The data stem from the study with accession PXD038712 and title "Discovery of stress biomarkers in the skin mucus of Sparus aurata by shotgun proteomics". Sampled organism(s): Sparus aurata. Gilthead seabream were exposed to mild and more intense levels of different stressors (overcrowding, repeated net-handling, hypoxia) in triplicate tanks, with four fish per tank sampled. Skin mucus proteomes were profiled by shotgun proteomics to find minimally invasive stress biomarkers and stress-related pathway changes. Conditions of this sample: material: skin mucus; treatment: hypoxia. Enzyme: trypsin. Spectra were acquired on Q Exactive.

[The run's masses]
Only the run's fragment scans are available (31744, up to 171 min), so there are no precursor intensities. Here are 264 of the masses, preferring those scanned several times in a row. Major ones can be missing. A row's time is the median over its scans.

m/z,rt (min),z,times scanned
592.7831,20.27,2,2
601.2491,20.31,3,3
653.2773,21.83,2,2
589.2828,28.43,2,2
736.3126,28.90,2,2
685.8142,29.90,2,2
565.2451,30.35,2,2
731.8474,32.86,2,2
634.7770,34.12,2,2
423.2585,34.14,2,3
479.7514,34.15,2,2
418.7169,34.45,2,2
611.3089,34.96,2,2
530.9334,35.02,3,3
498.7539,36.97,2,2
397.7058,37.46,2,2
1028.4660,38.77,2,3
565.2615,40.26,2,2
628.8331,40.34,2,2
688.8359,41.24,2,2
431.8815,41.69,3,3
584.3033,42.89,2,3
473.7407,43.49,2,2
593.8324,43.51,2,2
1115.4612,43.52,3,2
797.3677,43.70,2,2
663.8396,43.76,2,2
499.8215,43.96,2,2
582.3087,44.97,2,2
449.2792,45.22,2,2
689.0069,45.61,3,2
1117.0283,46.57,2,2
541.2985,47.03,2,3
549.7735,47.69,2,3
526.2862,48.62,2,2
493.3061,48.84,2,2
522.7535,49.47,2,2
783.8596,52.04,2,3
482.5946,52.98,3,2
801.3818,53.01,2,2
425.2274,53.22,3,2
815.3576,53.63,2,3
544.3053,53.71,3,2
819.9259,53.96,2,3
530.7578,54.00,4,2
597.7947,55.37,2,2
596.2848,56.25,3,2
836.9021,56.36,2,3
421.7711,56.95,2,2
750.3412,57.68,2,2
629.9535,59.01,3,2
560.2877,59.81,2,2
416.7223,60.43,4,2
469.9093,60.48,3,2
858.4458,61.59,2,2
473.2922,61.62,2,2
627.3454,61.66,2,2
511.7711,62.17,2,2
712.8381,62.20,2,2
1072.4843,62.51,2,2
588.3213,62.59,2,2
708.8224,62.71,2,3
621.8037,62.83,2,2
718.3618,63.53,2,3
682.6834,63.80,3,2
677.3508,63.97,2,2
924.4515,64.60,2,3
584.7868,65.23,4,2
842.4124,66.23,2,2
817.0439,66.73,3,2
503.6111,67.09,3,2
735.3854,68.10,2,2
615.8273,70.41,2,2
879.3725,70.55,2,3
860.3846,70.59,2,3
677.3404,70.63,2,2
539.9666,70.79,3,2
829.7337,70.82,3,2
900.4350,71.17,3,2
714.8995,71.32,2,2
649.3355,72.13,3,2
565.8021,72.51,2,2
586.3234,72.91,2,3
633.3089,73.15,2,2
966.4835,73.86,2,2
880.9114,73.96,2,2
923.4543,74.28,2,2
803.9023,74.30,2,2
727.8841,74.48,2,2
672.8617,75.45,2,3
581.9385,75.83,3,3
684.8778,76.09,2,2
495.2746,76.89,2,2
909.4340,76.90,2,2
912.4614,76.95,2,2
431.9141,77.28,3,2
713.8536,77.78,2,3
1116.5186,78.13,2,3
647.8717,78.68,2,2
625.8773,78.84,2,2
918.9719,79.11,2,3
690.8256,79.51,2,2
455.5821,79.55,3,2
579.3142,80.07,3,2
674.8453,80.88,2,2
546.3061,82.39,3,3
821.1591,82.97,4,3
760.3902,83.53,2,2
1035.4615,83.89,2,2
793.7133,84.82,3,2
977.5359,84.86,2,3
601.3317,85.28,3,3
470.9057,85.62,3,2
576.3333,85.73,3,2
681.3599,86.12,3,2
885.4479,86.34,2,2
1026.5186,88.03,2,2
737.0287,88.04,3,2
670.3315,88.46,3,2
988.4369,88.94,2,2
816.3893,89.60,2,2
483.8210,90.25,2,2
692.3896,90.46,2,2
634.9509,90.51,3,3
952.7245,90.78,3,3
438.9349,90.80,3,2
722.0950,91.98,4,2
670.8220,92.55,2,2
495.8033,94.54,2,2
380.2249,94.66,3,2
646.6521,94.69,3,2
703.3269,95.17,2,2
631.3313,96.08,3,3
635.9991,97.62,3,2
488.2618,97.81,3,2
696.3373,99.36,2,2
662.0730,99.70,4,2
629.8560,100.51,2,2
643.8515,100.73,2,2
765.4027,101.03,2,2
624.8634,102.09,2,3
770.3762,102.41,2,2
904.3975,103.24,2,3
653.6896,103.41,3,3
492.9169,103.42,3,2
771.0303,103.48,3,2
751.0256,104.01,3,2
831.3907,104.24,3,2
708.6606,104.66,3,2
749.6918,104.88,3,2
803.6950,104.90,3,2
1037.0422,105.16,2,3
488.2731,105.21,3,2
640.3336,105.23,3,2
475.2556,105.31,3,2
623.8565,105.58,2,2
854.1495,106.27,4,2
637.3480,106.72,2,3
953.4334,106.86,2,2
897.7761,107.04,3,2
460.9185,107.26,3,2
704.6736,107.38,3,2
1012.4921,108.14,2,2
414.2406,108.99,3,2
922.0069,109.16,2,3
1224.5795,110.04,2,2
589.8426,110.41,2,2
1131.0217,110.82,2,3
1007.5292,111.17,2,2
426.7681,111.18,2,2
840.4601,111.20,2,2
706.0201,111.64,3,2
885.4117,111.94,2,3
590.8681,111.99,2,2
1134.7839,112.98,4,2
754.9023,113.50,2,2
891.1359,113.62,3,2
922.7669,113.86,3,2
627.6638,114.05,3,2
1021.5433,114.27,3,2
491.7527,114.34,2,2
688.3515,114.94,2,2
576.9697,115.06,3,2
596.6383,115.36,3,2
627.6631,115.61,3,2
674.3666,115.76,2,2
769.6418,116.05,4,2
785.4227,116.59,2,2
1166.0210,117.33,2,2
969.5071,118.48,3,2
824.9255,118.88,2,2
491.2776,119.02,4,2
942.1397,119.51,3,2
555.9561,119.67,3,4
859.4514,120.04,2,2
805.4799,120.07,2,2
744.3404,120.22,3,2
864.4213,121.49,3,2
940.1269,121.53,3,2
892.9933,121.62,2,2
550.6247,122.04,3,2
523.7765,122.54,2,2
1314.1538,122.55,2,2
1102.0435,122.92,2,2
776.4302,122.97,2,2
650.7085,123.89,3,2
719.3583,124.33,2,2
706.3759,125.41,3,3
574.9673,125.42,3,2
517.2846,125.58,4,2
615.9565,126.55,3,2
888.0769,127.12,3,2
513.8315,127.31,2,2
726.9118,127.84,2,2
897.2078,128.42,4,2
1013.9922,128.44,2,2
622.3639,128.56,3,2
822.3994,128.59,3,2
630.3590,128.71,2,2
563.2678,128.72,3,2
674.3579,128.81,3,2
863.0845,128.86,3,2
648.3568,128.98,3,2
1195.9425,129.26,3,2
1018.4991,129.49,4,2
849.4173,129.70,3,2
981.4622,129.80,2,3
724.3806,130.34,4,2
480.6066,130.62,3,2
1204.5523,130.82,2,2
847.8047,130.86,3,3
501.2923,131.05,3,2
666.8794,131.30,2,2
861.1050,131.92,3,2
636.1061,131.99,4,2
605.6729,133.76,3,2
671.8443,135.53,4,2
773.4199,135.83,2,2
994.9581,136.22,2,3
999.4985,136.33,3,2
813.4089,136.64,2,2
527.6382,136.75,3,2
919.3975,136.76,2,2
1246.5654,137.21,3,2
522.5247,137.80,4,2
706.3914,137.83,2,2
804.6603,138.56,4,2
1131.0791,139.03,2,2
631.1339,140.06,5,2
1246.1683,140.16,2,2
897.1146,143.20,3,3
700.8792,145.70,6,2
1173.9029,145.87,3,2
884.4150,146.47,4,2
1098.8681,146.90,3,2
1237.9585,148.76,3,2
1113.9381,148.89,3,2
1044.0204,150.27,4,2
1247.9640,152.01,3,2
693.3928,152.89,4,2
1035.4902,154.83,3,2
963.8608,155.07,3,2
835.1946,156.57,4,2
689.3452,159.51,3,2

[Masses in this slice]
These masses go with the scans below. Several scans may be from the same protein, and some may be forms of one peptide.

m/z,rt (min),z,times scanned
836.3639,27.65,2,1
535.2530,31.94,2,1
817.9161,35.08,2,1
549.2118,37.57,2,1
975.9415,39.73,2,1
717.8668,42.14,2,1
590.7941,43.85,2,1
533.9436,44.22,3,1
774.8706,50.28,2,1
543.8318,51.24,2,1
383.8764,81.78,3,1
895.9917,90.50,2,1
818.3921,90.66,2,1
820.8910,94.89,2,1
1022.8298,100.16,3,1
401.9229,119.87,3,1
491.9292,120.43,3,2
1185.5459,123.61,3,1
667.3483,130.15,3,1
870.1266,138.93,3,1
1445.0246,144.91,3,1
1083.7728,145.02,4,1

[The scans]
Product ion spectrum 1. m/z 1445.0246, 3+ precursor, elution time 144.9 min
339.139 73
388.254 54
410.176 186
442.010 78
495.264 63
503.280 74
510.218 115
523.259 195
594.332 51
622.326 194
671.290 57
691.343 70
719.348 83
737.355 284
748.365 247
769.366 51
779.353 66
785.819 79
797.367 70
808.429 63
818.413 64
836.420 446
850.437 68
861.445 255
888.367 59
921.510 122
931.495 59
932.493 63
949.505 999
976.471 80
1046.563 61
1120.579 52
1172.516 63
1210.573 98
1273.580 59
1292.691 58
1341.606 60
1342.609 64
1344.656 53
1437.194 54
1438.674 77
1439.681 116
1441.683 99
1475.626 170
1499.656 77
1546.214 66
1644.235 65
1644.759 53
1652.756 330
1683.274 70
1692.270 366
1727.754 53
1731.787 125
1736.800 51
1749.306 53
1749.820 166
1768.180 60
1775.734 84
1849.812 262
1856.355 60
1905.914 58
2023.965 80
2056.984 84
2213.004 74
First choice: HSNALVDVLPPEADSSIMMLTSDQKPDVMYADIGGMDIQK as its M+1 isotope 0.50; HSNALVDVLPPEADSSIMMLTSDQ(+0.98)KPDVMYADIGGMDIQK 0.30
The extra dalton could be deamidation or an isotope peak.
Fragment assignments under the best match:
339.139 73 b3+
388.254 54 y3+
410.176 186 b4+
442.010 78 ?
495.264 63 a5+
503.280 74 y4+
510.218 115 internal PPEAD
523.259 195 b5+
594.332 51 a6+
622.326 194 b6+
671.290 57 ?
691.343 70 y6+
719.348 83 b7-H2O+
737.355 284 b7+
748.365 247 y7+
769.366 51 ?
779.353 66 ?
785.819 79 ?
797.367 70 ?
808.429 63 a8+
818.413 64 b8-H2O+
836.420 446 b8+
850.437 68 ?
861.445 255 y8+
888.367 59 ?
921.510 122 a9+
931.495 59 b9-H2O+
932.493 63 b9-H2O+ 13C
949.505 999 b9+
976.471 80 y9+
1046.563 61 b10+
1120.579 52 ?
1172.516 63 ?
1210.573 98 y11+
1273.580 59 ?
1292.691 58 ?
1341.606 60 y12+
1342.609 64 y12+ 13C
1344.656 53 ?
1437.194 54 ?
1438.674 77 p-H2O+++
1439.681 116 ?
1441.683 99 b14-NH3+
1475.626 170 ?
1499.656 77 ?
1546.214 66 ?
1644.235 65 ?
1644.759 53 ?
1652.756 330 y15+
1683.274 70 y31-H2O++
1692.270 366 y31++
1727.754 53 ?
1731.787 125 ?
1736.800 51 ?
1749.306 53 ?
1749.820 166 ?
1768.180 60 ?
1775.734 84 ?
1849.812 262 ?
1856.355 60 ?
1905.914 58 ?
2023.965 80 ?
2056.984 84 ?
2213.004 74 ?

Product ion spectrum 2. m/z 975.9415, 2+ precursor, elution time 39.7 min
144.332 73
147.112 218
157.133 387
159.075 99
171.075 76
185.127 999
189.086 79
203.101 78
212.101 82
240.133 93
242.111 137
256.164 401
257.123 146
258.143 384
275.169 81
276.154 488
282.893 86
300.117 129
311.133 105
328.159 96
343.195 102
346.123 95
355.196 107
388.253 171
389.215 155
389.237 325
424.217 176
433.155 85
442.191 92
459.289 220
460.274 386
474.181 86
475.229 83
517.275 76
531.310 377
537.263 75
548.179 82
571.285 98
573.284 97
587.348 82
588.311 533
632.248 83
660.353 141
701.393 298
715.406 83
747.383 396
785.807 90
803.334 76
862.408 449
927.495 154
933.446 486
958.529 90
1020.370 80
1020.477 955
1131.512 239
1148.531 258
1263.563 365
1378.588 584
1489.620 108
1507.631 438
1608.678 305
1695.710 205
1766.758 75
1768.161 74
First choice: LAASTEDDQSADSEAAIEK 0.99
Fragment assignments:
144.332 73 ?
147.112 218 y1+
157.133 387 a2+
159.075 99 internal AS
171.075 76 internal ST-H2O
185.127 999 b2+
189.086 79 internal ST
203.101 78 ?
212.101 82 ?
240.133 93 ?
242.111 137 ?
256.164 401 b3+
257.123 146 ?
258.143 384 y2-H2O+
275.169 81 ?
276.154 488 y2+
282.893 86 ?
300.117 129 ?
311.133 105 ?
328.159 96 ?
343.195 102 b4+
346.123 95 internal TED
355.196 107 ?
388.253 171 ?
389.215 155 ?
389.237 325 y3+
424.217 176 ?
433.155 85 internal STED
442.191 92 ?
459.289 220 ?
460.274 386 y4+
474.181 86 ?
475.229 83 ?
517.275 76 ?
531.310 377 y5+
537.263 75 ?
548.179 82 ?
571.285 98 ?
573.284 97 b6+
587.348 82 ?
588.311 533 ?
632.248 83 ?
660.353 141 y6+
701.393 298 ?
715.406 83 ?
747.383 396 y7+
785.807 90 ?
803.334 76 b8+
862.408 449 y8+
927.495 154 ?
933.446 486 y9+
958.529 90 ?
1020.370 80 ?
1020.477 955 y10+
1131.512 239 y11-NH3+
1148.531 258 y11+
1263.563 365 y12+
1378.588 584 y13+
1489.620 108 y14-H2O+
1507.631 438 y14+
1608.678 305 y15+
1695.710 205 y16+
1766.758 75 y17+
1768.161 74 ?

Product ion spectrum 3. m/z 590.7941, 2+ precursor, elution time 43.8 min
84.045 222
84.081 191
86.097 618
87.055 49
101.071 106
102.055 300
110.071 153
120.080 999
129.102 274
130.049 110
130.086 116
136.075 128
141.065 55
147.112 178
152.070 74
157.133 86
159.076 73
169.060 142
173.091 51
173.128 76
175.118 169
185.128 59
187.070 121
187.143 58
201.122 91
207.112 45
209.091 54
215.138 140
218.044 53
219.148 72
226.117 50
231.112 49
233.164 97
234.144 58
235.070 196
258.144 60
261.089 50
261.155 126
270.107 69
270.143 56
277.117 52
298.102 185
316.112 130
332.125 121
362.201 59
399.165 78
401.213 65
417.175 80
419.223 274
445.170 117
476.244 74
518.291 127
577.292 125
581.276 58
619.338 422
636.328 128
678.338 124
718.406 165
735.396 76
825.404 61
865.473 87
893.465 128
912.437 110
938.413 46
First choice: EGEFVTVGTNK 0.99
Fragment assignments:
84.045 222 imm(E-H2O)
84.081 191 imm(K-NH3)
86.097 618 ?
87.055 49 imm(N)
101.071 106 ?
102.055 300 a1+
110.071 153 ?
120.080 999 imm(F)
129.102 274 y1-H2O+
130.049 110 ?
130.086 116 y1-NH3+
136.075 128 ?
141.065 55 ?
147.112 178 y1+
152.070 74 ?
157.133 86 ?
159.076 73 a2+
169.060 142 b2-H2O+
173.091 51 ?
173.128 76 internal VT-CO
175.118 169 ?
185.128 59 ?
187.070 121 b2+
187.143 58 ?
201.122 91 internal VT
207.112 45 ?
209.091 54 ?
215.138 140 ?
218.044 53 ?
219.148 72 ?
226.117 50 ?
231.112 49 ?
233.164 97 ?
234.144 58 ?
235.070 196 ?
258.144 60 internal TVG
261.089 50 ?
261.155 126 y2+
270.107 69 ?
270.143 56 ?
277.117 52 internal EF
298.102 185 b3-H2O+
316.112 130 b3+
332.125 121 ?
362.201 59 y3+
399.165 78 ?
401.213 65 y4-H2O+
417.175 80 ?
419.223 274 y4+
445.170 117 b4-H2O+
476.244 74 ?
518.291 127 y5+
577.292 125 ?
581.276 58 ?
619.338 422 y6+
636.328 128 ?
678.338 124 ?
718.406 165 y7+
735.396 76 ?
825.404 61 ?
865.473 87 y8+
893.465 128 ?
912.437 110 ?
938.413 46 ?

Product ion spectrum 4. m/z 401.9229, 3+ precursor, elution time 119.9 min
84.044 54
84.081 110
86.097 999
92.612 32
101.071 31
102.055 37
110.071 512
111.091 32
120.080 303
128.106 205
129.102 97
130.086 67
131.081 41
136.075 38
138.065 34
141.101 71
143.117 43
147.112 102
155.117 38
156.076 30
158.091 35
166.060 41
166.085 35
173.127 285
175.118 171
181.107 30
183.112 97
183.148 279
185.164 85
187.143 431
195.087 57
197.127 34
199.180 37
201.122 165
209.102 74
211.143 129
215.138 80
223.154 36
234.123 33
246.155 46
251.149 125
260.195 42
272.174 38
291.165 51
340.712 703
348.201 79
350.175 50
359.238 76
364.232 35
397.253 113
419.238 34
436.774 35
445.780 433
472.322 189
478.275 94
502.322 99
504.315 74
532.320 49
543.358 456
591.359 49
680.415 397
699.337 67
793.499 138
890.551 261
First choice: VTLPLHALLAR 0.99
Fragment assignments:
84.044 54 ?
84.081 110 ?
86.097 999 imm(L/I)
92.612 32 ?
101.071 31 ?
102.055 37 ?
110.071 512 imm(H)
111.091 32 ?
120.080 303 ?
128.106 205 ?
129.102 97 ?
130.086 67 ?
131.081 41 ?
136.075 38 ?
138.065 34 ?
141.101 71 ?
143.117 43 ?
147.112 102 ?
155.117 38 ?
156.076 30 ?
158.091 35 y1-NH3+
166.060 41 ?
166.085 35 ?
173.127 285 a2+
175.118 171 y1+
181.107 30 internal HA-CO
183.112 97 b2-H2O+
183.148 279 internal LP-CO
185.164 85 ?
187.143 431 internal TL-CO
195.087 57 ?
197.127 34 internal TL-H2O
199.180 37 ?
201.122 165 b2+
209.102 74 internal HA
211.143 129 internal LP
215.138 80 internal TL
223.154 36 internal LH-CO
234.123 33 ?
246.155 46 y2+
251.149 125 internal LH
260.195 42 ?
272.174 38 ?
291.165 51 ?
340.712 703 y6++
348.201 79 internal PLH
350.175 50 ?
359.238 76 y3+
364.232 35 ?
397.253 113 y7++
419.238 34 internal PLHA
436.774 35 ?
445.780 433 y8++
472.322 189 y4+
478.275 94 ?
502.322 99 y9++
504.315 74 ?
532.320 49 internal PLHAL
543.358 456 y5+
591.359 49 ?
680.415 397 y6+
699.337 67 ?
793.499 138 y7+
890.551 261 y8+

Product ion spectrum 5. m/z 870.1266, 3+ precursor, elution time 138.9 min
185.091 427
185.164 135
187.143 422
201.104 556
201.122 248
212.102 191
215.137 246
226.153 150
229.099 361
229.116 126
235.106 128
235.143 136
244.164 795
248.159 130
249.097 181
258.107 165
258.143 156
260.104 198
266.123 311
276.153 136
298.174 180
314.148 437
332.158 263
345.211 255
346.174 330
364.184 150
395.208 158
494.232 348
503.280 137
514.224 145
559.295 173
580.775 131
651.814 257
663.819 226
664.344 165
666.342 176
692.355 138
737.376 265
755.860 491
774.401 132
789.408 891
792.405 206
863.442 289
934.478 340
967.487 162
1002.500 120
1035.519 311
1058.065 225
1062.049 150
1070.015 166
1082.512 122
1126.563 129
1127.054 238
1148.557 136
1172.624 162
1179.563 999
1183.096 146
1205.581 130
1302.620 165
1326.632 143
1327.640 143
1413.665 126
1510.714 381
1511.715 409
First choice: HQLDPSIDYKVEREEVEALLPK 0.60
Fragment assignments:
185.091 427 ?
185.164 135 ?
187.143 422 ?
201.104 556 ?
201.122 248 ?
212.102 191 ?
215.137 246 ?
226.153 150 y2-H2O+
229.099 361 ?
229.116 126 ?
235.106 128 ?
235.143 136 ?
244.164 795 y2+
248.159 130 ?
249.097 181 b2-NH3+
258.107 165 ?
258.143 156 ?
260.104 198 ?
266.123 311 b2+
276.153 136 ?
298.174 180 internal PSI
314.148 437 ?
332.158 263 ?
345.211 255 ?
346.174 330 ?
364.184 150 ?
395.208 158 ?
494.232 348 b4+
503.280 137 ?
514.224 145 ?
559.295 173 ?
580.775 131 ?
651.814 257 ?
663.819 226 ?
664.344 165 ?
666.342 176 ?
692.355 138 ?
737.376 265 ?
755.860 491 ?
774.401 132 ?
789.408 891 ?
792.405 206 ?
863.442 289 ?
934.478 340 ?
967.487 162 ?
1002.500 120 ?
1035.519 311 ?
1058.065 225 y18++
1062.049 150 ?
1070.015 166 b18++
1082.512 122 ?
1126.563 129 b19++
1127.054 238 ?
1148.557 136 ?
1172.624 162 ?
1179.563 999 b10-H2O+
1183.096 146 b20++
1205.581 130 ?
1302.620 165 ?
1326.632 143 ?
1327.640 143 ?
1413.665 126 ?
1510.714 381 ?
1511.715 409 ?
Likely co-fragmented peptide: TLTLTDFLAEDSPGGGSSAPPSYPTK/3 at m/z 870.42, with b2+ 215.137, y2+ 248.159, y3+ 345.211, y6+ 692.355, y7+ 789.408, b7+ 792.405, y12+ 1148.557, y14+ 1302.620

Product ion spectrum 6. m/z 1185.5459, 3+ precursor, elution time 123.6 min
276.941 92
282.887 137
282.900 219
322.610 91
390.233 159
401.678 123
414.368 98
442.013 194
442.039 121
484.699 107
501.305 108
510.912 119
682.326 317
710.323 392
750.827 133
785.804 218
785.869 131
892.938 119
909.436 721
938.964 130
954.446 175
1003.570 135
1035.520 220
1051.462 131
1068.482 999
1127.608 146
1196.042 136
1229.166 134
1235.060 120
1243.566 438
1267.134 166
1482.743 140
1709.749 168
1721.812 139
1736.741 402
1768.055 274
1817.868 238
First choice: RNEFYPFNPPSEEEPPSESDSDQSVLSVSGVK as its M+1 isotope 0.60
Fragment assignments:
276.941 92 ?
282.887 137 ?
282.900 219 ?
322.610 91 ?
390.233 159 y4+
401.678 123 ?
414.368 98 ?
442.013 194 ?
442.039 121 ?
484.699 107 ?
501.305 108 ?
510.912 119 ?
682.326 317 a5+
710.323 392 b5+
750.827 133 ?
785.804 218 ?
785.869 131 ?
892.938 119 ?
909.436 721 y18++
938.964 130 ?
954.446 175 b7+
1003.570 135 y10+
1035.520 220 ?
1051.462 131 b8-NH3+
1068.482 999 b8+
1127.608 146 ?
1196.042 136 ?
1229.166 134 ?
1235.060 120 y24-NH3++
1243.566 438 y24++
1267.134 166 ?
1482.743 140 ?
1709.749 168 ?
1721.812 139 ?
1736.741 402 b14+
1768.055 274 ?
1817.868 238 y18+

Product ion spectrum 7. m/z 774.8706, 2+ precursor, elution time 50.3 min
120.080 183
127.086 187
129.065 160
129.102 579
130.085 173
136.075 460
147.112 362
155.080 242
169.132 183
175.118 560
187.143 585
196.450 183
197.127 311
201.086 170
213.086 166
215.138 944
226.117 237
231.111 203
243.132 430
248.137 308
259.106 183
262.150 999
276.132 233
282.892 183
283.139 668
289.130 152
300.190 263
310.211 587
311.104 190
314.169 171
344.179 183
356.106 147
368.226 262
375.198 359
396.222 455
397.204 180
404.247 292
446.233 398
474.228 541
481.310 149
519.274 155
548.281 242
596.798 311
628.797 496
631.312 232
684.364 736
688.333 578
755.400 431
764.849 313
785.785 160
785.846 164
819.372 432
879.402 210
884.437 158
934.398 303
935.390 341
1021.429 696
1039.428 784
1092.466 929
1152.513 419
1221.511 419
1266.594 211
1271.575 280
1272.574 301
First choice: LTIEASDMGGQAGGNK 0.99
Fragment assignments:
120.080 183 ?
127.086 187 ?
129.065 160 ?
129.102 579 y1-H2O+
130.085 173 y1-NH3+
136.075 460 ?
147.112 362 y1+
155.080 242 ?
169.132 183 ?
175.118 560 ?
187.143 585 a2+
196.450 183 ?
197.127 311 b2-H2O+
201.086 170 ?
213.086 166 ?
215.138 944 b2+
226.117 237 ?
231.111 203 ?
243.132 430 ?
248.137 308 ?
259.106 183 ?
262.150 999 ?
276.132 233 ?
282.892 183 ?
283.139 668 ?
289.130 152 ?
300.190 263 ?
310.211 587 b3-H2O+
311.104 190 ?
314.169 171 internal IEA
344.179 183 internal TIE
356.106 147 ?
368.226 262 ?
375.198 359 y4+
396.222 455 ?
397.204 180 ?
404.247 292 ?
446.233 398 y5+
474.228 541 ?
481.310 149 ?
519.274 155 ?
548.281 242 ?
596.798 311 ?
628.797 496 ?
631.312 232 y7+
684.364 736 ?
688.333 578 y8+
755.400 431 ?
764.849 313 ?
785.785 160 ?
785.846 164 ?
819.372 432 y9+
879.402 210 ?
884.437 158 ?
934.398 303 y10+
935.390 341 ?
1021.429 696 y11+
1039.428 784 ?
1092.466 929 y12+
1152.513 419 ?
1221.511 419 y13+
1266.594 211 ?
1271.575 280 ?
1272.574 301 ?
Likely co-fragmented peptide: GPQLIC(+57.02)TGSDDGTVK/2 at m/z 774.37, with b2+ 155.080, b3+ 283.139, b4+ 396.222, y4+ 404.247, y5+ 519.274, y9+ 879.402, y10+ 1039.428, y11+ 1152.513

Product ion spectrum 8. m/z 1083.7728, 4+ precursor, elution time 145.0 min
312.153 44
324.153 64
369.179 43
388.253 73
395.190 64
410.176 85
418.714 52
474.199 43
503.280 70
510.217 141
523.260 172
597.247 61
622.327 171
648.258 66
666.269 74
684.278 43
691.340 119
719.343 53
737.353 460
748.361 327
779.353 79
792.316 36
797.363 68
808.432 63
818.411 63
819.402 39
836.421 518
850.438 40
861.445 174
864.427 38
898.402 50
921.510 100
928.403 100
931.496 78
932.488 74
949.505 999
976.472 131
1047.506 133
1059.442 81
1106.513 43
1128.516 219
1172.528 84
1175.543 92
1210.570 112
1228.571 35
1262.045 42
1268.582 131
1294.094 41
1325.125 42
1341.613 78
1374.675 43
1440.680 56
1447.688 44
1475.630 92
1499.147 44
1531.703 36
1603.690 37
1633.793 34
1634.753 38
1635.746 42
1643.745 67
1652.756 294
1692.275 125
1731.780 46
First choice: HSNALVDVLPPEADSSIMMLTSDQKPDVMYADIGGMDIQK 0.99
Fragment assignments:
312.153 44 internal PDV
324.153 64 internal PPE
369.179 43 b7++
388.253 73 y3+
395.190 64 internal PPEA
410.176 85 b4+
418.714 52 b8++
474.199 43 ?
503.280 70 y4+
510.217 141 internal PPEAD
523.260 172 b5+
597.247 61 internal PPEADS
622.327 171 b6+
648.258 66 ?
666.269 74 ?
684.278 43 ?
691.340 119 y6+
719.343 53 b7-H2O+
737.353 460 b7+
748.361 327 y7+
779.353 79 ?
792.316 36 ?
797.363 68 ?
808.432 63 a8+
818.411 63 b8-H2O+
819.402 39 b8-NH3+
836.421 518 b8+
850.438 40 ?
861.445 174 y8+
864.427 38 b17-H2O++
898.402 50 ?
921.510 100 a9+
928.403 100 ?
931.496 78 b9-H2O+
932.488 74 ?
949.505 999 b9+
976.472 131 y9+
1047.506 133 y10+
1059.442 81 ?
1106.513 43 y20++
1128.516 219 y31+++
1172.528 84 ?
1175.543 92 ?
1210.570 112 y11+
1228.571 35 y22++
1262.045 42 ?
1268.582 131 ?
1294.094 41 y23++
1325.125 42 ?
1341.613 78 y12+
1374.675 43 ?
1440.680 56 y13+
1447.688 44 ?
1475.630 92 ?
1499.147 44 ?
1531.703 36 ?
1603.690 37 ?
1633.793 34 ?
1634.753 38 y15-H2O+
1635.746 42 y15-H2O+ 13C
1643.745 67 y30++
1652.756 294 y15+
1692.275 125 y31++
1731.780 46 ?

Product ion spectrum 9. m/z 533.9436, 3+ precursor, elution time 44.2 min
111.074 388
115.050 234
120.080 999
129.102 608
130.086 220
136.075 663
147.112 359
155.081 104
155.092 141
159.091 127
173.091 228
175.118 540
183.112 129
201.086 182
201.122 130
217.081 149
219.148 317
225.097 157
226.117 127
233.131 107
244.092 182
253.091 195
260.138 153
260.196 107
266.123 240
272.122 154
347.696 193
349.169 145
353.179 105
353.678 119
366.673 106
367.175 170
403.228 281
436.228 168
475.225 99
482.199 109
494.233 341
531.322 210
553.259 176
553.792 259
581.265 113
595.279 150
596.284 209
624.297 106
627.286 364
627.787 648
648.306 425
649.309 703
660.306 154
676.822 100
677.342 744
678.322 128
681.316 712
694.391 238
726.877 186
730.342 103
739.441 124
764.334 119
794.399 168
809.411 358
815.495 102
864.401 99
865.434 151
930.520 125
First choice: HQLDPSIDYKVER 0.99
Fragment assignments:
111.074 388 ?
115.050 234 ?
120.080 999 ?
129.102 608 ?
130.086 220 ?
136.075 663 imm(Y)
147.112 359 ?
155.081 104 ?
155.092 141 ?
159.091 127 ?
173.091 228 ?
175.118 540 y1+
183.112 129 ?
201.086 182 ?
201.122 130 ?
217.081 149 ?
219.148 317 ?
225.097 157 ?
226.117 127 ?
233.131 107 ?
244.092 182 ?
253.091 195 ?
260.138 153 ?
260.196 107 ?
266.123 240 b2+
272.122 154 ?
347.696 193 y5++
349.169 145 ?
353.179 105 ?
353.678 119 ?
366.673 106 ?
367.175 170 ?
403.228 281 y3+
436.228 168 ?
475.225 99 ?
482.199 109 ?
494.233 341 b4+
531.322 210 y4+
553.259 176 ?
553.792 259 y9++
581.265 113 ?
595.279 150 ?
596.284 209 ?
624.297 106 ?
627.286 364 ?
627.787 648 ?
648.306 425 ?
649.309 703 ?
660.306 154 b6-H2O+
676.822 100 ?
677.342 744 ?
678.322 128 b6+
681.316 712 ?
694.391 238 y5+
726.877 186 ?
730.342 103 ?
739.441 124 ?
764.334 119 ?
794.399 168 ?
809.411 358 y6+
815.495 102 ?
864.401 99 ?
865.434 151 ?
930.520 125 ?

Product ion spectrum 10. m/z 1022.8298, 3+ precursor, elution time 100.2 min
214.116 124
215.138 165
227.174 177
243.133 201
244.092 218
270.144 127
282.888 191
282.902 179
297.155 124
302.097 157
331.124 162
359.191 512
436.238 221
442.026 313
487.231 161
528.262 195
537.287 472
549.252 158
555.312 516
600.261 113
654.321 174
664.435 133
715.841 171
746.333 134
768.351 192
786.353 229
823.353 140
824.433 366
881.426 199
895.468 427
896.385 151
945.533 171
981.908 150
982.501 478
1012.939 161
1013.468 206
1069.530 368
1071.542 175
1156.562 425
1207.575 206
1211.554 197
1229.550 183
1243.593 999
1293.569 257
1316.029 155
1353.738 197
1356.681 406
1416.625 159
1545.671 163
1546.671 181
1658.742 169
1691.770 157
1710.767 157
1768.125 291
First choice: unidentified

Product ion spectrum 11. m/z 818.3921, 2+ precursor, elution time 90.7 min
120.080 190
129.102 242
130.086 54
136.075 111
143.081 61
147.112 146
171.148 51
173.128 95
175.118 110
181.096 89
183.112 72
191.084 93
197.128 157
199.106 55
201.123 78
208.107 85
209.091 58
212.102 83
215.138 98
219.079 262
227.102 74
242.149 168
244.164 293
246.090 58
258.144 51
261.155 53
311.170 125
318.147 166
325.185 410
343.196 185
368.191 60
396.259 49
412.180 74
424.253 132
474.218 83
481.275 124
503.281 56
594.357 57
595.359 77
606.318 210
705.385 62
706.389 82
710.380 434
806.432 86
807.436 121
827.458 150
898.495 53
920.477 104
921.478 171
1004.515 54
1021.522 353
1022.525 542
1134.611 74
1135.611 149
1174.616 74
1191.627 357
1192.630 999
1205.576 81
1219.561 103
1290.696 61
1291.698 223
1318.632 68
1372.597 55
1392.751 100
First choice: SMVVSDDADDEIVLK 0.90
Fragment assignments:
120.080 190 ?
129.102 242 y1-H2O+
130.086 54 y1-NH3+
136.075 111 ?
143.081 61 ?
147.112 146 y1+
171.148 51 ?
173.128 95 ?
175.118 110 ?
181.096 89 ?
183.112 72 ?
191.084 93 a2+
197.128 157 ?
199.106 55 ?
201.123 78 ?
208.107 85 ?
209.091 58 ?
212.102 83 ?
215.138 98 ?
219.079 262 b2+
227.102 74 ?
242.149 168 ?
244.164 293 ?
246.090 58 ?
258.144 51 ?
261.155 53 ?
311.170 125 ?
318.147 166 b3+
325.185 410 ?
343.196 185 ?
368.191 60 ?
396.259 49 ?
412.180 74 ?
424.253 132 ?
474.218 83 ?
481.275 124 ?
503.281 56 ?
594.357 57 ?
595.359 77 ?
606.318 210 ?
705.385 62 ?
706.389 82 ?
710.380 434 ?
806.432 86 ?
807.436 121 ?
827.458 150 ?
898.495 53 ?
920.477 104 ?
921.478 171 ?
1004.515 54 ?
1021.522 353 ?
1022.525 542 ?
1134.611 74 ?
1135.611 149 ?
1174.616 74 ?
1191.627 357 ?
1192.630 999 ?
1205.576 81 ?
1219.561 103 y11+
1290.696 61 ?
1291.698 223 ?
1318.632 68 y12+
1372.597 55 ?
1392.751 100 ?
Likely co-fragmented peptide: GALTVGITNTVGSSISR/2 at m/z 816.95, with y1+ 175.118, b3+ 242.149, b4+ 343.196, y6+ 606.318, y7+ 705.385, y8+ 806.432, b9+ 827.458, y9+ 920.477, y10+ 1021.522, y11+ 1134.611, y12+ 1191.627, y13+ 1290.696

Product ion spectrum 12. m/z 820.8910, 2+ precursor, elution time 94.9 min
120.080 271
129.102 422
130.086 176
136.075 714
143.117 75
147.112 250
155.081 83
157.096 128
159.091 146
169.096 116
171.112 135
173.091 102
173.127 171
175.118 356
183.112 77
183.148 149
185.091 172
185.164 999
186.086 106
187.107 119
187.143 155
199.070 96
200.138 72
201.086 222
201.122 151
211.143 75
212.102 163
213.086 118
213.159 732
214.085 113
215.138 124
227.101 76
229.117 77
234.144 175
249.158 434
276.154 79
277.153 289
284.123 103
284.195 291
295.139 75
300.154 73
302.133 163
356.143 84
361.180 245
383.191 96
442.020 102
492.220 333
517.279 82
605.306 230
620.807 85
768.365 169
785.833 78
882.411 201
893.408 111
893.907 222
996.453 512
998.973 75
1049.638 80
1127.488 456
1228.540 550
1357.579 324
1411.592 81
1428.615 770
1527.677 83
First choice: IVAETMNNYLMGER 0.99
Fragment assignments:
120.080 271 ?
129.102 422 ?
130.086 176 ?
136.075 714 imm(Y)
143.117 75 internal VA-CO
147.112 250 ?
155.081 83 ?
157.096 128 ?
159.091 146 ?
169.096 116 ?
171.112 135 internal VA
173.091 102 internal AE-CO
173.127 171 ?
175.118 356 y1+
183.112 77 ?
183.148 149 ?
185.091 172 ?
185.164 999 a2+
186.086 106 ?
187.107 119 ?
187.143 155 ?
199.070 96 ?
200.138 72 ?
201.086 222 internal AE
201.122 151 ?
211.143 75 ?
212.102 163 ?
213.086 118 ?
213.159 732 b2+
214.085 113 ?
215.138 124 ?
227.101 76 ?
229.117 77 ?
234.144 175 ?
249.158 434 internal YL-CO
276.154 79 ?
277.153 289 internal YL
284.123 103 internal AET-H2O
284.195 291 b3+
295.139 75 ?
300.154 73 internal VAE
302.133 163 internal AET
356.143 84 ?
361.180 245 y3+
383.191 96 ?
442.020 102 ?
492.220 333 y4+
517.279 82 ?
605.306 230 y5+
620.807 85 ?
768.365 169 y6+
785.833 78 ?
882.411 201 y7+
893.408 111 ?
893.907 222 ?
996.453 512 y8+
998.973 75 ?
1049.638 80 ?
1127.488 456 y9+
1228.540 550 y10+
1357.579 324 y11+
1411.592 81 y12-NH3+
1428.615 770 y12+
1527.677 83 y13+

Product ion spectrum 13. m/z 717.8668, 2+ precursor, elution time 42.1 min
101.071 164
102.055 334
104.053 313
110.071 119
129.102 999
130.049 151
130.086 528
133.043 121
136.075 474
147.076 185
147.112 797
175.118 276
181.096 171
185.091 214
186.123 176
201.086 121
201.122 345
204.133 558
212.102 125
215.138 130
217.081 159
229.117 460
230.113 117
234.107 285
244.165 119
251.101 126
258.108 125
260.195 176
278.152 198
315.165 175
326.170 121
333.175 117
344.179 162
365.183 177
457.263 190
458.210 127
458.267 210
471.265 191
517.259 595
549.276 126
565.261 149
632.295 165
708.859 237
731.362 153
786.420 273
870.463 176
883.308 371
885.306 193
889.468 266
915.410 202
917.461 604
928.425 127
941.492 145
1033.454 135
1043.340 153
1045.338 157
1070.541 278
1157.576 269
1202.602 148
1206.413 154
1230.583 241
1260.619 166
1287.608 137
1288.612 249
First choice: LSNRPAFMPSEGK as its M+1 isotope 0.90
Fragment assignments:
101.071 164 ?
102.055 334 imm(E)
104.053 313 imm(M)
110.071 119 ?
129.102 999 y1-H2O+
130.049 151 ?
130.086 528 y1-NH3+
133.043 121 ?
136.075 474 ?
147.076 185 ?
147.112 797 y1+
175.118 276 ?
181.096 171 ?
185.091 214 ?
186.123 176 y2-H2O+
201.086 121 ?
201.122 345 b2+
204.133 558 y2+
212.102 125 ?
215.138 130 ?
217.081 159 ?
229.117 460 ?
230.113 117 ?
234.107 285 ?
244.165 119 ?
251.101 126 ?
258.108 125 ?
260.195 176 ?
278.152 198 ?
315.165 175 b3+
326.170 121 ?
333.175 117 y3+
344.179 162 ?
365.183 177 ?
457.263 190 ?
458.210 127 ?
458.267 210 ?
471.265 191 b4+
517.259 595 y5+
549.276 126 ?
565.261 149 ?
632.295 165 ?
708.859 237 ?
731.362 153 ?
786.420 273 b7+
870.463 176 ?
883.308 371 ?
885.306 193 ?
889.468 266 a8+
915.410 202 ?
917.461 604 b8+
928.425 127 ?
941.492 145 ?
1033.454 135 ?
1043.340 153 ?
1045.338 157 ?
1070.541 278 ?
1157.576 269 ?
1202.602 148 ?
1206.413 154 ?
1230.583 241 b11+
1260.619 166 ?
1287.608 137 b12+
1288.612 249 b12+ 13C

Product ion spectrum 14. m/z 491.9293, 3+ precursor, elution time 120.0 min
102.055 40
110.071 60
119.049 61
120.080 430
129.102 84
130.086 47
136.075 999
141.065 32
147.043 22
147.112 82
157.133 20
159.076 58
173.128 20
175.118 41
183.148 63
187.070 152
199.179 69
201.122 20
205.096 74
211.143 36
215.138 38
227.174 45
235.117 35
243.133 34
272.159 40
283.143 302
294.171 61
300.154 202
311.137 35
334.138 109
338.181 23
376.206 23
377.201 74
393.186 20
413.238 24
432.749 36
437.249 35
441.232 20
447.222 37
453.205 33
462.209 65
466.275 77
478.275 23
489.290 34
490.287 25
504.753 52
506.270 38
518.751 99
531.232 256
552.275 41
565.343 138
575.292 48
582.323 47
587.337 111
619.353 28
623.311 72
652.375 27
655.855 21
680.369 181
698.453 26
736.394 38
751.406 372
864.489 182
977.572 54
First choice: YFGELLADVYRK 0.99
Fragment assignments:
102.055 40 imm(E)
110.071 60 ?
119.049 61 ?
120.080 430 imm(F)
129.102 84 y1-H2O+
130.086 47 y1-NH3+
136.075 999 imm(Y)
141.065 32 ?
147.043 22 ?
147.112 82 y1+
157.133 20 ?
159.076 58 internal GE-CO
173.128 20 ?
175.118 41 ?
183.148 63 ?
187.070 152 internal GE
199.179 69 internal LL-CO
201.122 20 ?
205.096 74 internal FG
211.143 36 ?
215.138 38 internal EL-CO
227.174 45 internal LL
235.117 35 ?
243.133 34 internal EL
272.159 40 ?
283.143 302 a2+
294.171 61 ?
300.154 202 internal GEL
311.137 35 b2+
334.138 109 internal FGE
338.181 23 ?
376.206 23 y6++
377.201 74 ?
393.186 20 ?
413.238 24 internal GELL
432.749 36 y7++
437.249 35 ?
441.232 20 ?
447.222 37 internal FGEL
453.205 33 ?
462.209 65 ?
466.275 77 y3+
478.275 23 ?
489.290 34 y8++
490.287 25 ?
504.753 52 ?
506.270 38 ?
518.751 99 ?
531.232 256 ?
552.275 41 ?
565.343 138 y4+
575.292 48 ?
582.323 47 y10++
587.337 111 ?
619.353 28 ?
623.311 72 ?
652.375 27 ?
655.855 21 y11++
680.369 181 y5+
698.453 26 ?
736.394 38 ?
751.406 372 y6+
864.489 182 y7+
977.572 54 y8+
Likely co-fragmented peptide: C(+57.02)RVDPHTGLLLLPITEK/4 at m/z 491.28, with y3+ 377.201, y4+ 490.287, b4+ 531.232, y5+ 587.337

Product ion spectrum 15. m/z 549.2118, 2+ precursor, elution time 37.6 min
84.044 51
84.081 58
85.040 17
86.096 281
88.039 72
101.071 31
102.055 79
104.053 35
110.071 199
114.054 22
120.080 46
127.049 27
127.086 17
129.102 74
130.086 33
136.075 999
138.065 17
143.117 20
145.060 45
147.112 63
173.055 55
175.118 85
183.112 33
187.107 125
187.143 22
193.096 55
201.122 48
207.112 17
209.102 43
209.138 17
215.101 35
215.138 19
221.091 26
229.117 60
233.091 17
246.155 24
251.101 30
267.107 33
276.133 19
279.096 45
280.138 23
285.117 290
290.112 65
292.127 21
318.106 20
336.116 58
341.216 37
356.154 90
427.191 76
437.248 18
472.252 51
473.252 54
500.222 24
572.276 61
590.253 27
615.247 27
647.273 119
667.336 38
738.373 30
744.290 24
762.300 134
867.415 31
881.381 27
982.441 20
First choice: DGYDGYAAHE 0.99
Fragment assignments:
84.044 51 imm(E-H2O)
84.081 58 ?
85.040 17 ?
86.096 281 ?
88.039 72 a1+
101.071 31 ?
102.055 79 imm(E)
104.053 35 ?
110.071 199 imm(H)
114.054 22 ?
120.080 46 ?
127.049 27 ?
127.086 17 ?
129.102 74 ?
130.086 33 ?
136.075 999 imm(Y)
138.065 17 ?
143.117 20 ?
145.060 45 a2+
147.112 63 ?
173.055 55 b2+
175.118 85 ?
183.112 33 ?
187.107 125 ?
187.143 22 ?
193.096 55 internal GY-CO
201.122 48 ?
207.112 17 ?
209.102 43 internal AH
209.138 17 ?
215.101 35 ?
215.138 19 ?
221.091 26 internal GY
229.117 60 ?
233.091 17 ?
246.155 24 ?
251.101 30 internal YD-CO
267.107 33 y2-H2O+
276.133 19 ?
279.096 45 internal YD
280.138 23 internal AAH
285.117 290 y2+
290.112 65 ?
292.127 21 internal GYA
318.106 20 b3-H2O+
336.116 58 b3+
341.216 37 ?
356.154 90 y3+
427.191 76 y4+
437.248 18 ?
472.252 51 ?
473.252 54 ?
500.222 24 ?
572.276 61 ?
590.253 27 y5+
615.247 27 ?
647.273 119 y6+
667.336 38 ?
738.373 30 ?
744.290 24 y7-H2O+
762.300 134 y7+
867.415 31 ?
881.381 27 ?
982.441 20 ?

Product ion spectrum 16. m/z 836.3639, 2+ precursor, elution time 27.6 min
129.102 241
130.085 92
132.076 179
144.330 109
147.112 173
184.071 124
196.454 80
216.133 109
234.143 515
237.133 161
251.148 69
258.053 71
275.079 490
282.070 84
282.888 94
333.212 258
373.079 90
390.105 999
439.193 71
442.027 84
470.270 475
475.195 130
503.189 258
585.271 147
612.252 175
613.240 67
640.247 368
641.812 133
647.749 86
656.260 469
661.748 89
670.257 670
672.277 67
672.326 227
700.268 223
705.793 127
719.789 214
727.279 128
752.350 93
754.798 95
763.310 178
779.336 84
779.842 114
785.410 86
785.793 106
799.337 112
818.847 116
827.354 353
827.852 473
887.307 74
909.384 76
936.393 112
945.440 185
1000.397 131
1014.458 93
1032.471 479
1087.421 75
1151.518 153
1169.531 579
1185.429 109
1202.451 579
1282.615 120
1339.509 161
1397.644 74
First choice: NC(+57.02)DIHSC(+57.02)ISDHVSK 0.99
Fragment assignments:
129.102 241 y1-H2O+
130.085 92 y1-NH3+
132.076 179 ?
144.330 109 ?
147.112 173 y1+
184.071 124 ?
196.454 80 ?
216.133 109 y2-H2O+
234.143 515 y2+
237.133 161 internal HV
251.148 69 internal IH
258.053 71 b2-NH3+
275.079 490 b2+
282.070 84 ?
282.888 94 ?
333.212 258 y3+
373.079 90 b3-NH3+
390.105 999 b3+
439.193 71 internal SDHV
442.027 84 ?
470.270 475 y4+
475.195 130 a4+
503.189 258 b4+
585.271 147 y10++
612.252 175 a5+
613.240 67 ?
640.247 368 b5+
641.812 133 y11++
647.749 86 ?
656.260 469 ?
661.748 89 b11-NH3++
670.257 670 b11++
672.277 67 ?
672.326 227 y6+
700.268 223 ?
705.793 127 ?
719.789 214 b12++
727.279 128 b6+
752.350 93 ?
754.798 95 b13-NH3++
763.310 178 b13++
779.336 84 y13++
779.842 114 y13++ 13C
785.410 86 y7+
785.793 106 ?
799.337 112 ?
818.847 116 ?
827.354 353 p-H2O++
827.852 473 p-NH3++
887.307 74 b7+
909.384 76 ?
936.393 112 ?
945.440 185 y8+
1000.397 131 b8+
1014.458 93 y9-H2O+
1032.471 479 y9+
1087.421 75 b9+
1151.518 153 y10-H2O+
1169.531 579 y10+
1185.429 109 b10-NH3+
1202.451 579 b10+
1282.615 120 y11+
1339.509 161 b11+
1397.644 74 y12+

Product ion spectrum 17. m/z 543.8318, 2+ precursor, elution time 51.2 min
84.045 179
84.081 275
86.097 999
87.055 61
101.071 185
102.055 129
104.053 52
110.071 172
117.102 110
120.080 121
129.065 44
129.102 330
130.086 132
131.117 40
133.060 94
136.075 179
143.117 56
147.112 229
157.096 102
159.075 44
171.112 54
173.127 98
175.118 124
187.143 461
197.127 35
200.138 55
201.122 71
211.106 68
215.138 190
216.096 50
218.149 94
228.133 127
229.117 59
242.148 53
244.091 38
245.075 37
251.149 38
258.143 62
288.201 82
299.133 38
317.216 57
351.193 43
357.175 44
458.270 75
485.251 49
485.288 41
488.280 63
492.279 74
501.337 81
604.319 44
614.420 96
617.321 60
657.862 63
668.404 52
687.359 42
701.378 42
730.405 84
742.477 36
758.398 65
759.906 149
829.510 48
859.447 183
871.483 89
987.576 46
First choice: VGTSQIALVAK 0.99
Fragment assignments:
84.045 179 imm(Q-NH3)
84.081 275 imm(K-NH3)
86.097 999 imm(L/I)
87.055 61 ?
101.071 185 imm(Q)
102.055 129 ?
104.053 52 ?
110.071 172 ?
117.102 110 ?
120.080 121 ?
129.065 44 ?
129.102 330 a2+
130.086 132 y1-NH3+
131.117 40 ?
133.060 94 ?
136.075 179 ?
143.117 56 ?
147.112 229 y1+
157.096 102 b2+
159.075 44 ?
171.112 54 ?
173.127 98 ?
175.118 124 ?
187.143 461 ?
197.127 35 ?
200.138 55 y2-H2O+
201.122 71 y2-NH3+
211.106 68 ?
215.138 190 ?
216.096 50 ?
218.149 94 y2+
228.133 127 ?
229.117 59 ?
242.148 53 ?
244.091 38 ?
245.075 37 ?
251.149 38 ?
258.143 62 b3+
288.201 82 ?
299.133 38 ?
317.216 57 y3+
351.193 43 ?
357.175 44 ?
458.270 75 ?
485.251 49 ?
485.288 41 y10-H2O++
488.280 63 ?
492.279 74 ?
501.337 81 y5+
604.319 44 ?
614.420 96 y6+
617.321 60 ?
657.862 63 ?
668.404 52 ?
687.359 42 ?
701.378 42 ?
730.405 84 ?
742.477 36 y7+
758.398 65 ?
759.906 149 ?
829.510 48 y8+
859.447 183 ?
871.483 89 ?
987.576 46 y10+

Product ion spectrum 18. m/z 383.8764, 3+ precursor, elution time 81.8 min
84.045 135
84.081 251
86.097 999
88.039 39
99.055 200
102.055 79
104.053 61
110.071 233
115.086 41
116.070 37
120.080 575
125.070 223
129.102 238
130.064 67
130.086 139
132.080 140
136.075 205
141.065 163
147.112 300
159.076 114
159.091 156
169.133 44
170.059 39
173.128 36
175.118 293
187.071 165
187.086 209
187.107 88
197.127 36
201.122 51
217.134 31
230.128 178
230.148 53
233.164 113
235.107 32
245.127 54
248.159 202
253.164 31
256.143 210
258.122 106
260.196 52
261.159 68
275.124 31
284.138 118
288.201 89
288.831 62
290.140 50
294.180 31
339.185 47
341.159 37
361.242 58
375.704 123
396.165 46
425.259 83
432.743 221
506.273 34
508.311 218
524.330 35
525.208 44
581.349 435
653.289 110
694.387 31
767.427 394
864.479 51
First choice: ADVPWGVHLR 0.99
Fragment assignments:
84.045 135 ?
84.081 251 ?
86.097 999 imm(L/I)
88.039 39 imm(D)
99.055 200 ?
102.055 79 ?
104.053 61 ?
110.071 233 imm(H)
115.086 41 ?
116.070 37 ?
120.080 575 ?
125.070 223 ?
129.102 238 ?
130.064 67 ?
130.086 139 ?
132.080 140 ?
136.075 205 ?
141.065 163 ?
147.112 300 ?
159.076 114 a2+
159.091 156 imm(W)
169.133 44 ?
170.059 39 ?
173.128 36 ?
175.118 293 y1+
187.071 165 b2+
187.086 209 ?
187.107 88 ?
197.127 36 ?
201.122 51 ?
217.134 31 ?
230.128 178 ?
230.148 53 ?
233.164 113 ?
235.107 32 ?
245.127 54 ?
248.159 202 ?
253.164 31 ?
256.143 210 ?
258.122 106 ?
260.196 52 ?
261.159 68 ?
275.124 31 ?
284.138 118 ?
288.201 89 y2+
288.831 62 y7+++
290.140 50 ?
294.180 31 ?
339.185 47 ?
341.159 37 internal PWG
361.242 58 ?
375.704 123 y6-NH3++
396.165 46 ?
425.259 83 y3+
432.743 221 y7++
506.273 34 ?
508.311 218 ?
524.330 35 y4+
525.208 44 ?
581.349 435 y5+
653.289 110 ?
694.387 31 ?
767.427 394 y6+
864.479 51 y7+

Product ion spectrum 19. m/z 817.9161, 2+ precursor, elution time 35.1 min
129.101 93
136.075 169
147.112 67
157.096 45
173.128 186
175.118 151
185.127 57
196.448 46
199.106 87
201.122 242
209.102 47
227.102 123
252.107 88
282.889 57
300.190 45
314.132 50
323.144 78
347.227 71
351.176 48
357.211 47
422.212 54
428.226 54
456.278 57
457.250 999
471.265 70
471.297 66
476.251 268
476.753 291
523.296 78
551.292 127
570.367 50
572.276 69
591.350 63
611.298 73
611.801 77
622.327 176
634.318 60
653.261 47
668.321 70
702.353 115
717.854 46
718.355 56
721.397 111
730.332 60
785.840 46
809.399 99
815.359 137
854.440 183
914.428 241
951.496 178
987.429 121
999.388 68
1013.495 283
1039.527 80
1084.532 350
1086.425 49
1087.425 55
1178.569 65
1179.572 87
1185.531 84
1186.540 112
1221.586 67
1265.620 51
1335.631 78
First choice: SIVNHAVVNEDPNAR 0.99
Fragment assignments:
129.101 93 ?
136.075 169 ?
147.112 67 ?
157.096 45 ?
173.128 186 a2+
175.118 151 y1+
185.127 57 ?
196.448 46 ?
199.106 87 ?
201.122 242 b2+
209.102 47 internal HA
227.102 123 ?
252.107 88 internal NH
282.889 57 ?
300.190 45 b3+
314.132 50 ?
323.144 78 internal NHA
347.227 71 ?
351.176 48 internal VNH
357.211 47 ?
422.212 54 internal VNHA
428.226 54 ?
456.278 57 ?
457.250 999 y4+
471.265 70 ?
471.297 66 ?
476.251 268 ?
476.753 291 ?
523.296 78 a5+
551.292 127 b5+
570.367 50 ?
572.276 69 y5+
591.350 63 ?
611.298 73 y11++
611.801 77 y11++ 13C
622.327 176 b6+
634.318 60 ?
653.261 47 ?
668.321 70 y12++
702.353 115 ?
717.854 46 y13++
718.355 56 y13++ 13C
721.397 111 b7+
730.332 60 ?
785.840 46 ?
809.399 99 p-NH3++
815.359 137 y7+
854.440 183 ?
914.428 241 y8+
951.496 178 ?
987.429 121 ?
999.388 68 ?
1013.495 283 y9+
1039.527 80 ?
1084.532 350 y10+
1086.425 49 ?
1087.425 55 ?
1178.569 65 b11+
1179.572 87 b11+ 13C
1185.531 84 ?
1186.540 112 ?
1221.586 67 y11+
1265.620 51 ?
1335.631 78 y12+

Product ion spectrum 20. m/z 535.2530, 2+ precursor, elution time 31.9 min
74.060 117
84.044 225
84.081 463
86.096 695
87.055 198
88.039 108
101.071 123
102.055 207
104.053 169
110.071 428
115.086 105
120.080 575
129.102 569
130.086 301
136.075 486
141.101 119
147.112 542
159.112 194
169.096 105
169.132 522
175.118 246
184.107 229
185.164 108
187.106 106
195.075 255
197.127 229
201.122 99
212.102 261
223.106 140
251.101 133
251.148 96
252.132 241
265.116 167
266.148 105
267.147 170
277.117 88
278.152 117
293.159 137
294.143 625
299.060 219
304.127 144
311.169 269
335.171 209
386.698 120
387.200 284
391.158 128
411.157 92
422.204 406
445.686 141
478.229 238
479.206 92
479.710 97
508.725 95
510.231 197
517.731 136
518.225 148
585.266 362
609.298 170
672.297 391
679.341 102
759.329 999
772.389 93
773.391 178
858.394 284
First choice: NPVSSYSGMK 0.99
Fragment assignments:
74.060 117 ?
84.044 225 ?
84.081 463 imm(K-NH3)
86.096 695 ?
87.055 198 a1+
88.039 108 ?
101.071 123 ?
102.055 207 ?
104.053 169 imm(M)
110.071 428 ?
115.086 105 ?
120.080 575 ?
129.102 569 y1-H2O+
130.086 301 y1-NH3+
136.075 486 imm(Y)
141.101 119 ?
147.112 542 y1+
159.112 194 internal VS-CO
169.096 105 internal VS-H2O
169.132 522 internal PV-CO
175.118 246 ?
184.107 229 a2+
185.164 108 ?
187.106 106 internal VS
195.075 255 b2-NH3+
197.127 229 internal PV
201.122 99 ?
212.102 261 b2+
223.106 140 internal SY-CO
251.101 133 internal SY
251.148 96 ?
252.132 241 ?
265.116 167 ?
266.148 105 ?
267.147 170 ?
277.117 88 ?
278.152 117 y2+
293.159 137 b3-H2O+
294.143 625 b3-NH3+
299.060 219 ?
304.127 144 ?
311.169 269 b3+
335.171 209 y3+
386.698 120 ?
387.200 284 ?
391.158 128 ?
411.157 92 ?
422.204 406 y4+
445.686 141 ?
478.229 238 y9++
479.206 92 ?
479.710 97 ?
508.725 95 ?
510.231 197 ?
517.731 136 ?
518.225 148 ?
585.266 362 y5+
609.298 170 ?
672.297 391 y6+
679.341 102 ?
759.329 999 y7+
772.389 93 ?
773.391 178 ?
858.394 284 y8+

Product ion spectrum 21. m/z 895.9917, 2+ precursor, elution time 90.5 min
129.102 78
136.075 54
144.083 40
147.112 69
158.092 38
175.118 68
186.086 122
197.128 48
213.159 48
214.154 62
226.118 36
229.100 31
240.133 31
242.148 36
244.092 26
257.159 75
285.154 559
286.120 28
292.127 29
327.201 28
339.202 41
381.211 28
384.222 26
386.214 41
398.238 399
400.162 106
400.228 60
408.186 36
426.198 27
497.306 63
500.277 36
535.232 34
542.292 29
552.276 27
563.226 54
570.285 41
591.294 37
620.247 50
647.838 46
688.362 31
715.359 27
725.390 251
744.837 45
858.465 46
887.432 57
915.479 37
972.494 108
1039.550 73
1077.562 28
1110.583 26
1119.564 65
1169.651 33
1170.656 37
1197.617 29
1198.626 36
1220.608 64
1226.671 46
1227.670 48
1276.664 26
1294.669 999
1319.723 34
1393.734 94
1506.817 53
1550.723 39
First choice: NAVLVPSAGSGIPGAPVER 0.99
Fragment assignments:
129.102 78 ?
136.075 54 ?
144.083 40 ?
147.112 69 ?
158.092 38 a2+
175.118 68 y1+
186.086 122 b2+
197.128 48 internal VP
213.159 48 internal VL
214.154 62 ?
226.118 36 internal PGA
229.100 31 ?
240.133 31 ?
242.148 36 ?
244.092 26 ?
257.159 75 a3+
285.154 559 b3+
286.120 28 ?
292.127 29 ?
327.201 28 ?
339.202 41 internal IPGA
381.211 28 b4-NH3+
384.222 26 ?
386.214 41 ?
398.238 399 b4+
400.162 106 ?
400.228 60 ?
408.186 36 ?
426.198 27 ?
497.306 63 b5+
500.277 36 y4+
535.232 34 ?
542.292 29 ?
552.276 27 ?
563.226 54 ?
570.285 41 ?
591.294 37 ?
620.247 50 ?
647.838 46 y14++
688.362 31 y15-H2O++
715.359 27 ?
725.390 251 y7+
744.837 45 ?
858.465 46 ?
887.432 57 ?
915.479 37 ?
972.494 108 ?
1039.550 73 y11+
1077.562 28 ?
1110.583 26 y12+
1119.564 65 ?
1169.651 33 ?
1170.656 37 ?
1197.617 29 y13+
1198.626 36 y13+ 13C
1220.608 64 ?
1226.671 46 ?
1227.670 48 ?
1276.664 26 y14-H2O+
1294.669 999 y14+
1319.723 34 ?
1393.734 94 y15+
1506.817 53 y16+
1550.723 39 ?
Likely co-fragmented peptide: QLNSETFGPNLTDVEK/2 at m/z 896.44, with y1+ 147.112, b2+ 242.148, y5+ 591.294, y8+ 915.479, y9+ 972.494, y10+ 1119.564, y11+ 1220.608, y14+ 1550.723

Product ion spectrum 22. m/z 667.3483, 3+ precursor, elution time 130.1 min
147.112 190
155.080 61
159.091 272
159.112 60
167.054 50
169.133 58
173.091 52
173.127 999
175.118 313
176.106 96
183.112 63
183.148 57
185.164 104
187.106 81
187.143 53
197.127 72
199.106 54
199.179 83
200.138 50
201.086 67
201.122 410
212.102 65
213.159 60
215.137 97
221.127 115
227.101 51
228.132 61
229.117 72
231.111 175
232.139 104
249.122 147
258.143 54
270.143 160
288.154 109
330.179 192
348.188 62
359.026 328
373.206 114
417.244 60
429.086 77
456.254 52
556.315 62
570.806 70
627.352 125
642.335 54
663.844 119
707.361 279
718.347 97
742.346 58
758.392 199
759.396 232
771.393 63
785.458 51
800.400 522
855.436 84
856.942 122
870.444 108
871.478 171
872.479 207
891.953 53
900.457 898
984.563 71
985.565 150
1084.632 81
First choice: TVSLWSWVNRPQELER 0.99
Fragment assignments:
147.112 190 ?
155.080 61 ?
159.091 272 imm(W)
159.112 60 internal VS-CO
167.054 50 ?
169.133 58 ?
173.091 52 ?
173.127 999 a2+
175.118 313 y1+
176.106 96 ?
183.112 63 b2-H2O+
183.148 57 ?
185.164 104 ?
187.106 81 internal VS
187.143 53 ?
197.127 72 ?
199.106 54 ?
199.179 83 ?
200.138 50 ?
201.086 67 ?
201.122 410 b2+
212.102 65 ?
213.159 60 ?
215.137 97 ?
221.127 115 ?
227.101 51 ?
228.132 61 ?
229.117 72 ?
231.111 175 ?
232.139 104 ?
249.122 147 ?
258.143 54 ?
270.143 160 b3-H2O+
288.154 109 b3+
330.179 192 ?
348.188 62 ?
359.026 328 ?
373.206 114 ?
417.244 60 y3+
429.086 77 ?
456.254 52 ?
556.315 62 ?
570.806 70 y9++
627.352 125 ?
642.335 54 ?
663.844 119 b11++
707.361 279 y11++
718.347 97 ?
742.346 58 ?
758.392 199 ?
759.396 232 ?
771.393 63 y6+
785.458 51 ?
800.400 522 y12++
855.436 84 ?
856.942 122 y13++
870.444 108 ?
871.478 171 ?
872.479 207 ?
891.953 53 ?
900.457 898 y14++
984.563 71 ?
985.565 150 ?
1084.632 81 ?

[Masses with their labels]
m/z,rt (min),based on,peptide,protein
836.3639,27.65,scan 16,NC(+57.02)DIHSC(+57.02)ISDHVSK,pof1b
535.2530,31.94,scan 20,NPVSSYSGMK,Interferon-induced protein with tetratricopeptide repeats 1-like (A0A671USZ8)
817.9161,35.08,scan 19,SIVNHAVVNEDPNAR,KIF13B
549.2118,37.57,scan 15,DGYDGYAAHE,cirbpa
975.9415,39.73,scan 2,LAASTEDDQSADSEAAIEK,KIF13B
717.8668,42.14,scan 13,LSNRPAFMPSEGK as its M+1 isotope,ACTN1
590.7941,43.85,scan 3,EGEFVTVGTNK,KIF13B
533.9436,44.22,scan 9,HQLDPSIDYKVER,pof1b
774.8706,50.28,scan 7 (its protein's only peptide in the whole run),LTIEASDMGGQAGGNK,Desmoglein 2 (A0A671Y448) (rests on one peptide)
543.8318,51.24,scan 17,VGTSQIALVAK,EIF2B4
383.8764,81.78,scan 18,ADVPWGVHLR,FAM151A
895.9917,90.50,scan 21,NAVLVPSAGSGIPGAPVER,KIF13B
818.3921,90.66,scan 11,SMVVSDDADDEIVLK,NIFK
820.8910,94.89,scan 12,IVAETMNNYLMGER,NIFK
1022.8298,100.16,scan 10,not assigned,-
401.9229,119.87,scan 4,VTLPLHALLAR,FAM151A
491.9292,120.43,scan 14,YFGELLADVYRK,pof1b
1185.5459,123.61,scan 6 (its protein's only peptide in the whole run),RNEFYPFNPPSEEEPPSESDSDQSVLSVSGVK as its M+1 isotope (uncertain),"PDCD2, if the peptide is right (rests on one peptide)"
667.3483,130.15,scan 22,TVSLWSWVNRPQELER,MTMR9
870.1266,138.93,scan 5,HQLDPSIDYKVEREEVEALLPK (uncertain),"pof1b, if the peptide is right"
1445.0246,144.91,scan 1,HSNALVDVLPPEADSSIMMLTSDQKPDVMYADIGGMDIQK as its M+1 isotope (only a guess),"PSMC4, if the peptide is right"
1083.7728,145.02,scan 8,HSNALVDVLPPEADSSIMMLTSDQKPDVMYADIGGMDIQK,PSMC4

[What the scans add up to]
- Scans 2, 3, 19 and 21: 4 peptides of Kinesin family member 13B (KIF13B, A0A671XLT9). These scans cover residues 357-371, 1156-1174, 1336-1354 and 1931-1941 of its 2050 residues.
- Scans 4 and 18: 2 peptides of Protein FAM151A (FAM151A, A0A671XTI7). These scans cover residues 158-168 and 330-339 of its 483 residues.
- Scans 9, 14 and 16: 3 peptides of POF1B helix-loop-helix domain-containing protein (pof1b, A0A671VT07). These scans cover residues 5-30 and 36-48 of its 348 residues. Scan 5 may belong here too.
- Scans 11 and 12: 2 peptides of Nucleolar protein interacting with the FHA domain of MKI67 (NIFK, A0A671WX31). These scans cover residues 104-117 and 227-241 of its 284 residues.